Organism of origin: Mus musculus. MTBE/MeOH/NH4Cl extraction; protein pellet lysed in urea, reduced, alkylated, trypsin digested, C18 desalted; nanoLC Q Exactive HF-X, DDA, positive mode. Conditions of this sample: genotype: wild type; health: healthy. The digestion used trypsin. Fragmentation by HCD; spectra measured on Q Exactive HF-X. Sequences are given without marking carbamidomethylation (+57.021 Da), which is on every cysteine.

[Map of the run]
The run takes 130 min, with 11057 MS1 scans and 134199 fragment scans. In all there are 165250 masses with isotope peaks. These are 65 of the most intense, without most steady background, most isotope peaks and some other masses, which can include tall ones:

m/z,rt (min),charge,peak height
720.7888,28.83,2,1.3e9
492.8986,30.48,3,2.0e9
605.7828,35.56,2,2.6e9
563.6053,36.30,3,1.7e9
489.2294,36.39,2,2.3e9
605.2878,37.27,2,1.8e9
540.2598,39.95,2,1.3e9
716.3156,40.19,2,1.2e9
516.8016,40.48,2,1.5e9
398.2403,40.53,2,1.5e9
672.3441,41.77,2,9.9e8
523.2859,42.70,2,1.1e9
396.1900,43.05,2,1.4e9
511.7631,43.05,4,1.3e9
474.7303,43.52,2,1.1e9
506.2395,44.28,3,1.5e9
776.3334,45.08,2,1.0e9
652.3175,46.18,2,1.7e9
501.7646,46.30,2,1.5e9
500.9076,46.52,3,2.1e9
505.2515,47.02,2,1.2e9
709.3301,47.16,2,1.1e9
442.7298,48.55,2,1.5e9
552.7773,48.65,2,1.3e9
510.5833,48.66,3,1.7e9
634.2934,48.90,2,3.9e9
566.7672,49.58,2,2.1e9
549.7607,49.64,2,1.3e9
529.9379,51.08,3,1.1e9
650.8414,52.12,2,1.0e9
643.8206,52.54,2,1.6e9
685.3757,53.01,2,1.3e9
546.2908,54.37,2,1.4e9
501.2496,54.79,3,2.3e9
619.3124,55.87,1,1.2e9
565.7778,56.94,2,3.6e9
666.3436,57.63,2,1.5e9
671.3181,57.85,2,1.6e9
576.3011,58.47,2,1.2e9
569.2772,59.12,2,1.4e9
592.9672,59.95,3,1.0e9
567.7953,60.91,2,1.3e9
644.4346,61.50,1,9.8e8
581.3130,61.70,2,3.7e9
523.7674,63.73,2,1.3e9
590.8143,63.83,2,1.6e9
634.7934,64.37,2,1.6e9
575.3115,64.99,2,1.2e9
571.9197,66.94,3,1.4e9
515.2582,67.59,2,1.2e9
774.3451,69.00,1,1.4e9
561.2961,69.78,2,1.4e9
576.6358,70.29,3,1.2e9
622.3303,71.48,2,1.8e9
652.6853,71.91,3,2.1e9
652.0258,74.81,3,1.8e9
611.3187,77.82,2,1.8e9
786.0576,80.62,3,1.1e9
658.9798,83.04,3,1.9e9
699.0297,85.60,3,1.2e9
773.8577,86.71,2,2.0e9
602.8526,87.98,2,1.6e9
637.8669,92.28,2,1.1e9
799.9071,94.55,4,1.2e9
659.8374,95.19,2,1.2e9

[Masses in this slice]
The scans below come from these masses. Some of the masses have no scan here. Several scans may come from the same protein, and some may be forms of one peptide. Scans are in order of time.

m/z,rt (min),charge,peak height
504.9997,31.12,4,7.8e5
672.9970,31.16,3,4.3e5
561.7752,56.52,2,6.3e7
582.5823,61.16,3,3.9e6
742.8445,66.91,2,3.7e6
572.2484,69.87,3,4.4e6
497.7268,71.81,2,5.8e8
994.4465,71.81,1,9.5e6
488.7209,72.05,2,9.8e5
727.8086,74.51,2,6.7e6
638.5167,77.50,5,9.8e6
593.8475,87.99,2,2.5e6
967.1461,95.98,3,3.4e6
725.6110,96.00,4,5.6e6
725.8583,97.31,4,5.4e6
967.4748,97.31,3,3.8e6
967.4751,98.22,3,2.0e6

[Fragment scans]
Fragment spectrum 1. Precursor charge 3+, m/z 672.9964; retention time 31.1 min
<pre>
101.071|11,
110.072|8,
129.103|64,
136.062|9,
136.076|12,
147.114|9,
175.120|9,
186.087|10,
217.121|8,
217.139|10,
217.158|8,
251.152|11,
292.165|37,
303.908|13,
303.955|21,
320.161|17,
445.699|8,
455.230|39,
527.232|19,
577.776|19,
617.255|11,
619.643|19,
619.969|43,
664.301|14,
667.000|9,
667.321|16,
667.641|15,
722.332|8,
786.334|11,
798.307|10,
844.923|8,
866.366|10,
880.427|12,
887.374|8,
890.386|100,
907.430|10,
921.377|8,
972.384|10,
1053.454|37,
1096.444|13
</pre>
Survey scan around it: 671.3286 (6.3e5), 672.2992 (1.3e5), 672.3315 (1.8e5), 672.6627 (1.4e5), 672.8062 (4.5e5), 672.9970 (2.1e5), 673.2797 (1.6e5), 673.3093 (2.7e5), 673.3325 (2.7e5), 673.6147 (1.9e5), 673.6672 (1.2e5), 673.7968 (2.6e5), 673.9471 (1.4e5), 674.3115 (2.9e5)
Identified fragments:
y1 +K 147.114
y14++ 844.923
b12++ 722.332
b15++ +LQE 907.430
y1-H2O 129.103
prec-H2O+++ 667.000
prec-NH3+++ 667.321
Imm-Q 101.071
Imm-H 110.072
Sequences that fit:
1) AQEHKRDFTDSQLQEGK (prob. 0.90)
From: Transgelin (Tagln, P37804)

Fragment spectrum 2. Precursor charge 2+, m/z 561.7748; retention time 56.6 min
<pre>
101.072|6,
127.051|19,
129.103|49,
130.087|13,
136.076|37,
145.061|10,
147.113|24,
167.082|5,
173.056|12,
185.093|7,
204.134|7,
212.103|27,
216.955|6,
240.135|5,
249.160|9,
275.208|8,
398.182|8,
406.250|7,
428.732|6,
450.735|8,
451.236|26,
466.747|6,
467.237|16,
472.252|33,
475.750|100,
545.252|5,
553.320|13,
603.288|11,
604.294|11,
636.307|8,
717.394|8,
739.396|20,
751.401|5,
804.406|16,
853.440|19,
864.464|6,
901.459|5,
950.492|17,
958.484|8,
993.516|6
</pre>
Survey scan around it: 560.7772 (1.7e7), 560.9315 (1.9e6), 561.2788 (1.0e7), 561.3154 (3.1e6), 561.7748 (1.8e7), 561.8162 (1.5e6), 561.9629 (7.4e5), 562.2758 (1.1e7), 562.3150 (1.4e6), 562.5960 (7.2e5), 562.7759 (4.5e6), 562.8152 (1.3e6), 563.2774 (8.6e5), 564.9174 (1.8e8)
Identified fragments:
y1 +K 147.113
y2 +K 275.208
y3 +M 406.250
y4 +F 553.320
y5 +W 739.396
y6 +N 853.440
y7 +P 950.492
y7++ 475.750
b2 +GD 173.056
y1-H2O 129.103
y1-NH3 130.087
y7-NH3++ 467.237
a2 145.061
internal-PN 212.103
internal-PNW 398.182
internal-PNWF 545.252
Sequences that fit:
1) GDPNWFMKK (prob. 0.99)
From: Transgelin (Tagln, P37804)

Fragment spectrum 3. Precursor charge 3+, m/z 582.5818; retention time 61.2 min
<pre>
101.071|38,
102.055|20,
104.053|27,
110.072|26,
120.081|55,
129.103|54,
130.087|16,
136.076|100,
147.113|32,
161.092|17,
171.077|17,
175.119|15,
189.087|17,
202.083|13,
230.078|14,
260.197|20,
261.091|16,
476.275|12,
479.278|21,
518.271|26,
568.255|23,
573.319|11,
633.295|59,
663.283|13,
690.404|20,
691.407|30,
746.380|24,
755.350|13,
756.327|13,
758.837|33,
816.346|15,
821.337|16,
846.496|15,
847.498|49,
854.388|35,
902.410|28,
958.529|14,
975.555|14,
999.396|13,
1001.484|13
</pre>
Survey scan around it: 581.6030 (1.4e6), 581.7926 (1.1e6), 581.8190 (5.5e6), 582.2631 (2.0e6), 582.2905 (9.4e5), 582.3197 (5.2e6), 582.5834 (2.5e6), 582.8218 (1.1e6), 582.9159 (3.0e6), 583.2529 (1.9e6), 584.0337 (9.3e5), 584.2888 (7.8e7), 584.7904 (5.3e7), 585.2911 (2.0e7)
Identified fragments:
y1 +K 147.113
y6 854.388
y12++ 758.837
y13++ +D 816.346
b2 +ND 230.078
y1-H2O 129.103
y1-NH3 130.087
a2 202.083
Imm-M 104.053
Imm-F 120.081
Imm-Y 136.076
Sequences that fit:
1) NDGNYRGDPNW[+31.9898]FMK (prob. 0.35)
From: Transgelin (Tagln, P37804), if the peptide is right

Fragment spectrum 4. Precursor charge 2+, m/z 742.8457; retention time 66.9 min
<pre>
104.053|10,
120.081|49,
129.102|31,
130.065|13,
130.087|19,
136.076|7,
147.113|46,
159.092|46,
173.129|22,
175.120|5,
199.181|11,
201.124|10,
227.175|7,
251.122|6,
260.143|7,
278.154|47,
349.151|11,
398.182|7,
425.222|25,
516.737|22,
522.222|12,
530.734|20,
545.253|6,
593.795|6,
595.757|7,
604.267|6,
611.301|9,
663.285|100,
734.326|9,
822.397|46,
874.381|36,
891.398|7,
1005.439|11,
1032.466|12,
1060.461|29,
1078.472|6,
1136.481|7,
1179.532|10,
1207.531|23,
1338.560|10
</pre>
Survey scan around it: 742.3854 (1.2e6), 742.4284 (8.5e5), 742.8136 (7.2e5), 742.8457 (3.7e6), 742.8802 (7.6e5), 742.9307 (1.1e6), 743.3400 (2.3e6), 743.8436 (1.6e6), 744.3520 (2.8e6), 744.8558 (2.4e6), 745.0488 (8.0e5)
Identified fragments:
y1 +K 147.113
y2 +M 278.154
y3 +F 425.222
y4 +W 611.301
y6 +PN 822.397
b6 663.285
b8 +PN 874.381
b9 +W 1060.461
b9++ 530.734
b10 +F 1207.531
b10++ 604.267
b11 +M 1338.560
y1-H2O 129.102
y1-NH3 130.087
y2-H2O 260.143
b9-NH3++ 522.222
b10-NH3++ 595.757
a9 1032.466
a10 1179.532
prec-NH3++ 734.326
internal-PNW 398.182
internal-PNWF 545.253
Imm-M 104.053
Imm-F 120.081
Imm-Y 136.076
Imm-W 159.092
Sequences that fit:
1) GNYRGDPNWFMK (prob. 0.85)
From: Transgelin (Tagln, P37804)

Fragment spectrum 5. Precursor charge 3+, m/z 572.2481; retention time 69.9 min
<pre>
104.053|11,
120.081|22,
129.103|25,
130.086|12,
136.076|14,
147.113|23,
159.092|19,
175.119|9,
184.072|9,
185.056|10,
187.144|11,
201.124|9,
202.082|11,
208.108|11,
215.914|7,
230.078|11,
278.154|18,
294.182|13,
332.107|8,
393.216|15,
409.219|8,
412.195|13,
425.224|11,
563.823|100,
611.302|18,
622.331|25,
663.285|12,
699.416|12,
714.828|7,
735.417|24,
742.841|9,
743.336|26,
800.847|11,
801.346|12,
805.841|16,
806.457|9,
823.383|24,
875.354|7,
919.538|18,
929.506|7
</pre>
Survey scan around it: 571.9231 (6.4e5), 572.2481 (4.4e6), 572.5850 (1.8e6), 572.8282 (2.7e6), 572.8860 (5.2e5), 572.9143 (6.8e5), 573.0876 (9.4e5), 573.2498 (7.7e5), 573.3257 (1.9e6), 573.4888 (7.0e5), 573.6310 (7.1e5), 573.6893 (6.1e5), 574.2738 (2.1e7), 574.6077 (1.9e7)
Against scan 4, this peptide measures about 230.05 Da heavier. Shared peaks include scan 4's y1, y2, y3 and y4.
Identified fragments:
y1 +K 147.113
y2 +M 278.154
y3 +F 425.224
y4 +W 611.302
y6 +PN[+0.9840] 823.383
y6++ 412.195
y11++ 714.828
y12++ +G 743.336
y13++ +D 800.847
b2 +ND 230.078
y1-H2O 129.103
y1-NH3 130.086
a2 202.082
Imm-M 104.053
Imm-F 120.081
Imm-Y 136.076
Imm-W 159.092
y13++ 13C 801.346
Sequences that fit:
1) NDGNYRGDPN[+0.9840]WFMK (prob. 0.98)
From: Transgelin (Tagln, P37804)

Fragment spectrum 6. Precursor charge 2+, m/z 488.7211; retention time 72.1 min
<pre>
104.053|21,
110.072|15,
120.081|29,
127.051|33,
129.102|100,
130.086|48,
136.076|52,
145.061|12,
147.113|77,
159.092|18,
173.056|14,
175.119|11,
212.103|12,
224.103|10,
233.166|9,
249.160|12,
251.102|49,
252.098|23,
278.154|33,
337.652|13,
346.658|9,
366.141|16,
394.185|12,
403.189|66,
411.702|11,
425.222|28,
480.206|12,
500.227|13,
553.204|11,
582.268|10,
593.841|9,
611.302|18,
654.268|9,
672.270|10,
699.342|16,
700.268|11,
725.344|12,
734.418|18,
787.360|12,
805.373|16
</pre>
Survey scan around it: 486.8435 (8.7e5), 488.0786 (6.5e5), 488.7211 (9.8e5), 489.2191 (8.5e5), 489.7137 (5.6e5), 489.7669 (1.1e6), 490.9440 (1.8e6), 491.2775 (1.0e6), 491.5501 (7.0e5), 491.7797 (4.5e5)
Relative to scan 4, the neutral mass is about 508.25 Da lighter. Recurring here: scan 4's y1, y2, y3 and y4. Moved by the same mass: scan 4's b8 to 366.141 (b4 here).
Identified fragments:
y1 +K 147.113
y2 +M 278.154
y3 +F 425.222
y4 +W 611.302
y5 +N 725.344
y6++ +P 411.702
b3 +GD[-18.0106]P 252.098
b4 +N 366.141
y1-H2O 129.102
y1-NH3 130.086
y6-NH3 805.373
y6-NH3++ 403.189
a2 127.051
a3 224.103
prec-NH3++ 480.206
internal-PN 212.103
Imm-M 104.053
Imm-F 120.081
Imm-W 159.092
Sequences that fit:
1) GD[-18.0106]PNWFMK (prob. 0.85)
From: Transgelin (Tagln, P37804)

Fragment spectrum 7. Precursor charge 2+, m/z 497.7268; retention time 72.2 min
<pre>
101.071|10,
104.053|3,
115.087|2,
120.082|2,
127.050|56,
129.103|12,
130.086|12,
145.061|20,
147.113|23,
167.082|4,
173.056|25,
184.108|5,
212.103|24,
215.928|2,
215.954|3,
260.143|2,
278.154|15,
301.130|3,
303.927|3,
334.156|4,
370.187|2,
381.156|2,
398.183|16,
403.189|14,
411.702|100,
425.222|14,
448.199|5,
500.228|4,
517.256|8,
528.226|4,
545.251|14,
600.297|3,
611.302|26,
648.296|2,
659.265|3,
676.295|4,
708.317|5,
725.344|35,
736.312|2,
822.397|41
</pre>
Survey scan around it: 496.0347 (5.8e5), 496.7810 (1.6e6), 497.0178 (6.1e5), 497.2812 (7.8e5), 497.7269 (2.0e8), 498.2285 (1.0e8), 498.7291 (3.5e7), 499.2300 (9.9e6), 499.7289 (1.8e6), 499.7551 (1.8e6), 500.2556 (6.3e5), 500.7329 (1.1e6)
Relative to scan 6, this peptide measures about 18.01 Da heavier. The peaks in common include that scan's y1, y2, y3, y4, y5 and y6++.
Identified fragments:
y1 +K 147.113
y2 +M 278.154
y3 +F 425.222
y4 +W 611.302
y5 +N 725.344
y6 +P 822.397
y6++ 411.702
b2 +GD 173.056
y1-H2O 129.103
y1-NH3 130.086
y2-H2O 260.143
y5-NH3 708.317
y6-NH3++ 403.189
a2 145.061
internal-PN-CO 184.108
internal-PN 212.103
internal-NW 301.130
internal-WF 334.156
internal-PNW 398.183
internal-NWF 448.199
internal-PNWF 545.251
internal-PNWFM 676.295
Imm-M 104.053
Imm-F 120.082
Sequences that fit:
1) GDPNWFMK (prob. 0.99)
From: Transgelin (Tagln, P37804)

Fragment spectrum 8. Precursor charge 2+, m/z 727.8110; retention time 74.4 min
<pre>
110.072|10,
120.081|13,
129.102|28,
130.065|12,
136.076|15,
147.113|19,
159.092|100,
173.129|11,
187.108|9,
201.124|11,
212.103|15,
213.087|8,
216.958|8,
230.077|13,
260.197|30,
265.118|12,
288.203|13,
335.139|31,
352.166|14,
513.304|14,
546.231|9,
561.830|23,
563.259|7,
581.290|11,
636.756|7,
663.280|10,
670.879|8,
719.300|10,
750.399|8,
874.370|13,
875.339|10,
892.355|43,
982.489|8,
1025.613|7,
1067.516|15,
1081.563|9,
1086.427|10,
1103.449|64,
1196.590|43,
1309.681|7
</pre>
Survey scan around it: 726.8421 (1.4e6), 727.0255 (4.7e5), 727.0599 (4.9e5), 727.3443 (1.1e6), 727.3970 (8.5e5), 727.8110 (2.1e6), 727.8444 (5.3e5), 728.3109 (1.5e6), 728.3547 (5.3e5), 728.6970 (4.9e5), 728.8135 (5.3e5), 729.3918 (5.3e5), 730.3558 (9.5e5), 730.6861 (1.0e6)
Identified fragments:
y2 +WF 352.166
y4 +PN 563.259
b2 +ND 230.077
b8 892.355
b10 +PN 1103.449
y4-NH3 546.231
b10-NH3 1086.427
b11-NH3++ 636.756
prec-NH3++ 719.300
internal-PN 212.103
internal-DP 213.087
Imm-F 120.081
Imm-Y 136.076
Imm-W 159.092
Sequences that fit:
1) NDGNYRGDPNWF (prob. 0.60)
From: Transgelin (Tagln, P37804), if the peptide is right

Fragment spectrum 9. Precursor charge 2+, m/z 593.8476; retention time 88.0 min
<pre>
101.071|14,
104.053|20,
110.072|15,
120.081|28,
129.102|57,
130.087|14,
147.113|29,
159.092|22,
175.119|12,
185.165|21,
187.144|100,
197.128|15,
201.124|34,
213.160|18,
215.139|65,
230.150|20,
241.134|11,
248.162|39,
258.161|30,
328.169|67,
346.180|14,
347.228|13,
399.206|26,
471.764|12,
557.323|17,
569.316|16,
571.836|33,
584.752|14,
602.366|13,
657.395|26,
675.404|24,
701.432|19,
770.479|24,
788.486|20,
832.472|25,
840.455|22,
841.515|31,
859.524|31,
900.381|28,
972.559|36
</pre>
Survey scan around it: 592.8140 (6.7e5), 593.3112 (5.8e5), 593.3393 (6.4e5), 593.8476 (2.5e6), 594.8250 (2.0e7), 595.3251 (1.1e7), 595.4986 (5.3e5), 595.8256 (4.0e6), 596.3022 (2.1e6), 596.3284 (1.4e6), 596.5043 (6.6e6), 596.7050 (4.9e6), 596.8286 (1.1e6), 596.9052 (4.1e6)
Identified fragments:
y1 +K 147.113
y2 +T 248.162
y3 +V 347.228
y7 657.395
y8 +L 770.479
y9 +A 841.515
y10 +M 972.559
b2 +TL 215.139
b3 +M 346.180
y1-H2O 129.102
y1-NH3 130.087
y2-H2O 230.150
b2-H2O 197.128
b3-H2O 328.169
b4-H2O 399.206
b6-H2O 569.316
a2 187.144
internal-VT 201.124
Imm-M 104.053
Sequences that fit:
1) TLMALGS[-18.0106]LAVTK (prob. 0.45)
From: Transgelin (Tagln, P37804), if the peptide is right

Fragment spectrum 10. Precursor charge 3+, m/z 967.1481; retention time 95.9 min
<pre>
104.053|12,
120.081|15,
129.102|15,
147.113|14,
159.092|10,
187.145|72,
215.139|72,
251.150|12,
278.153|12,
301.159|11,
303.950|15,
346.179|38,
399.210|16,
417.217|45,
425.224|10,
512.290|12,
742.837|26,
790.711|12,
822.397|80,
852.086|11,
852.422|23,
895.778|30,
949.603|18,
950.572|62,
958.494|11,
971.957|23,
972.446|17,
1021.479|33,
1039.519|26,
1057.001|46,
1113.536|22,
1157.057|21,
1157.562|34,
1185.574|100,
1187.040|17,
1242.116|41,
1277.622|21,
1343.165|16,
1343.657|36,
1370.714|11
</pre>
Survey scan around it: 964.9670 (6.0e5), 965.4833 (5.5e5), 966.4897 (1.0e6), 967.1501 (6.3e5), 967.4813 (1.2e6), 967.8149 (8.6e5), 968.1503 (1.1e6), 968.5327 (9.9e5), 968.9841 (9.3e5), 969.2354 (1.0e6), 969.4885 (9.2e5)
Against scan 4, this peptide measures about 1414.75 Da heavier. Shared peaks include scan 4's y1, y2, y3 and y6.
Identified fragments:
y1 +K 147.113
y2 +M 278.153
y3 +F 425.224
y6 +PNW 822.397
y12++ 742.837
y16++ 971.957
y17++ +V 1021.479
y18++ +A 1057.001
y19++ +L 1113.536
y20++ +S 1157.057
y21++ +G 1185.574
y22++ +L 1242.116
y23++ +A 1277.622
y23+++ 852.086
y24++ +M 1343.165
b2 +TL 215.139
b3 +M 346.179
b4 +A 417.217
b20++ 1039.519
y1-H2O 129.102
b4-H2O 399.210
b5-H2O 512.290
a2 187.145
Imm-M 104.053
Imm-F 120.081
Imm-W 159.092
y23+++ 13C 852.422
y20++ 13C 1157.562
y24++ 13C 1343.657
Sequences that fit:
1) TLMALGSLAVTKNDGNYRGDPNWFMK (prob. 0.99)
From: Transgelin (Tagln, P37804)

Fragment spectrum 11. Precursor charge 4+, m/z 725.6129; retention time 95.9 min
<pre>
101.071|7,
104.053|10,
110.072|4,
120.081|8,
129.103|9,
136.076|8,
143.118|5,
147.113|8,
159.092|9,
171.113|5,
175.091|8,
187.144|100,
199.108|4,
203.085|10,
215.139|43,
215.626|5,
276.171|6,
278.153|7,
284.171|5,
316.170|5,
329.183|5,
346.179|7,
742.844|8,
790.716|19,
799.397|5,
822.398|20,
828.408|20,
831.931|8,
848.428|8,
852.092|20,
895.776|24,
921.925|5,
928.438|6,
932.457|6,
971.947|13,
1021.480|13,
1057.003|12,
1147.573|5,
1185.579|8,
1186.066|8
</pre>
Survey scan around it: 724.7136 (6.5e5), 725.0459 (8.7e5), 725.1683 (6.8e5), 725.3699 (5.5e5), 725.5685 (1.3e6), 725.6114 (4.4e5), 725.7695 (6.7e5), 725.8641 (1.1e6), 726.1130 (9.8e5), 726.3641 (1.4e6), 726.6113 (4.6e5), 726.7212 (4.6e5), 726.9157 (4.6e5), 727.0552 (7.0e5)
The same neutral mass as scan 10, at another charge and at about the same time. Recurring here: scan 10's y2, y6, y12++, y16++, y17++, y18++, y21++ and y23+++.
Identified fragments:
y1 +K 147.113
y2 +M 278.153
y6 822.398
y12++ 742.844
y16++ 971.947
y17++ +V 1021.480
y18++ +A 1057.003
y21++ +GSL 1185.579
y21+++ 790.716
y22+++ +L 828.408
y23+++ +A 852.092
y24+++ +M 895.776
b2 +TL 215.139
b3 +M 346.179
y1-H2O 129.103
a2 187.144
internal-LG-CO 143.118
internal-LG 171.113
internal-MA-CO 175.091
internal-MA 203.085
internal-LMA 316.170
internal-ALGS 329.183
Imm-M 104.053
Imm-F 120.081
Imm-Y 136.076
Imm-W 159.092
Sequences that fit:
1) TLMALGSLAVTKNDGNYRGDPNWFMK (prob. 0.90)
From: Transgelin (Tagln, P37804)

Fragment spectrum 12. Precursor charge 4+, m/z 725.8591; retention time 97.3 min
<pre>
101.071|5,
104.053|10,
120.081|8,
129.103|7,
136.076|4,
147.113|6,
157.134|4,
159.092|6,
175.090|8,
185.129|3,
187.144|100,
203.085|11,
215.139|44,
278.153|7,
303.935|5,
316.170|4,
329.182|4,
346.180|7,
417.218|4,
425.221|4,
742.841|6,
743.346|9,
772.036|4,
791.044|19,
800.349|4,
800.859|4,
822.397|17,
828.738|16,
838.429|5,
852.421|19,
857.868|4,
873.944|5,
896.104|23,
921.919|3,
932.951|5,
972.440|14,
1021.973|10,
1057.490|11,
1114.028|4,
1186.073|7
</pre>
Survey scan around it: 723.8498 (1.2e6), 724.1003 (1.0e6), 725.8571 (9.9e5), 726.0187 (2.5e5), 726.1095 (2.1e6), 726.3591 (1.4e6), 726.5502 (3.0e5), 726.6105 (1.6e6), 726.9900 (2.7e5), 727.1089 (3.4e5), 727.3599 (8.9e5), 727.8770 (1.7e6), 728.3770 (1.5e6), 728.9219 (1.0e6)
Compared with scan 11, the neutral mass is about 0.98 Da heavier. The peaks in common include that scan's b2, b3, y1, y2, y6 and y12++. Shifted by that mass, divided by the ion's charge: scan 11's y16++ to 972.440, y17++ to 1021.973, y18++ to 1057.490, y21+++ to 791.044, y22+++ to 828.738.
Identified fragments:
y1 +K 147.113
y2 +M 278.153
y3 +F 425.221
y6 +PNW 822.397
y12++ 742.841
y13++ +D 800.349
y14++ +N[+0.9840] 857.868
y15++ +K 921.919
y16++ +T 972.440
y17++ +V 1021.973
y18++ +A 1057.490
y19++ +L 1114.028
y20+++ +S 772.036
y21+++ +G 791.044
y22+++ +L 828.738
y23+++ +A 852.421
y24+++ +M 896.104
b2 +TL 215.139
b3 +M 346.180
b4 +A 417.218
y1-H2O 129.103
a2 187.144
internal-AL-CO 157.134
internal-MA-CO 175.090
internal-AL 185.129
internal-MA 203.085
internal-LMA 316.170
internal-ALGS 329.182
Imm-M 104.053
Imm-F 120.081
Imm-Y 136.076
Imm-W 159.092
y12++ 13C 743.346
Sequences that fit:
1) TLMALGSLAVTKN[+0.9840]DGNYRGDPNWFMK (prob. 0.85)
2) TLMALGSLAVTKNDGN[+0.9840]YRGDPNWFMK (prob. 0.10)
From: Transgelin (Tagln, P37804)

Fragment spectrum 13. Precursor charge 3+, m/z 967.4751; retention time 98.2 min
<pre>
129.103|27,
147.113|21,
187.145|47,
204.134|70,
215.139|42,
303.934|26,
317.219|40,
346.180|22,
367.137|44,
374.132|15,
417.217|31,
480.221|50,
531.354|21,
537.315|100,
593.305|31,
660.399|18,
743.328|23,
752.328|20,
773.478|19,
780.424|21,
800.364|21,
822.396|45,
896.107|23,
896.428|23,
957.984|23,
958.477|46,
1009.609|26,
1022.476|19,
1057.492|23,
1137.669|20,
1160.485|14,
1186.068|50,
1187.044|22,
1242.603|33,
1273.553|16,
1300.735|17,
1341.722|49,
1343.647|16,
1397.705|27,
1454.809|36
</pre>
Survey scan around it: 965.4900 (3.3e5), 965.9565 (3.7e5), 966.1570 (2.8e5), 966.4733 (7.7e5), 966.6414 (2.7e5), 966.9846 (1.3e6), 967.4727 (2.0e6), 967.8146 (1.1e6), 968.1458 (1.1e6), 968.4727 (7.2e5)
Identified fragments:
y1 +K 147.113
y6 822.396
y18++ 1057.492
y21++ +GSL 1186.068
y22++ +L 1242.603
y24++ +MA 1343.647
b2 +TL 215.139
b3 +M 346.180
b4 +A 417.217
y1-H2O 129.103
a2 187.145
Sequences that fit:
1) TLMALGSLAVTKN[+0.9840]DGNYRGDPNWFMK (prob. 0.45)
2) TLMALGSLAVTKNDGN[+0.9840]YRGDPNWFMK (prob. 0.35)
From: Transgelin (Tagln, P37804), if the peptide is right

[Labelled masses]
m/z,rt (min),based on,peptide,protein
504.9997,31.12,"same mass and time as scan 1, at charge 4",AQEHKRDFTDSQLQEGK,Tagln
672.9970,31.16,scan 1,AQEHKRDFTDSQLQEGK,Tagln
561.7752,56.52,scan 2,GDPNWFMKK,Tagln
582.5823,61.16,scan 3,NDGNYRGDPNW[+31.9898]FMK (only a guess),"Tagln, if the peptide is right"
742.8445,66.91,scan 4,GNYRGDPNWFMK,Tagln
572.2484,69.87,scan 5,NDGNYRGDPN[+0.9840]WFMK,Tagln
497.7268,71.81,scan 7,GDPNWFMK,Tagln
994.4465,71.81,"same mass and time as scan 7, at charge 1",GDPNWFMK,Tagln
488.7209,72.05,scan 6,GD[-18.0106]PNWFMK,Tagln
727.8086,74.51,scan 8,NDGNYRGDPNWF (uncertain),"Tagln, if the peptide is right"
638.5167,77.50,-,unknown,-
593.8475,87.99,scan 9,TLMALGS[-18.0106]LAVTK (only a guess),"Tagln, if the peptide is right"
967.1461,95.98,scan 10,TLMALGSLAVTKNDGNYRGDPNWFMK,Tagln
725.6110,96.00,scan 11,TLMALGSLAVTKNDGNYRGDPNWFMK,Tagln
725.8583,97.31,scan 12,TLMALGSLAVTKN[+0.9840]DGNYRGDPNWFMK (site uncertain),Tagln
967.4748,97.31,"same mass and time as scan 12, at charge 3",TLMALGSLAVTKN[+0.9840]DGNYRGDPNWFMK (site uncertain),Tagln
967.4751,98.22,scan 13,TLMALGSLAVTKN[+0.9840]DGNYRGDPNWFMK (only a guess),"Tagln, if the peptide is right"

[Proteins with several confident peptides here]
- Scans 1, 2, 4, 5, 6, 7, 10, 11 and 12: 6 peptides of Transgelin (Tagln, P37804). These scans cover residues 129-172 of its 201 residues. Scans 3, 8, 9 and 13 may belong here too.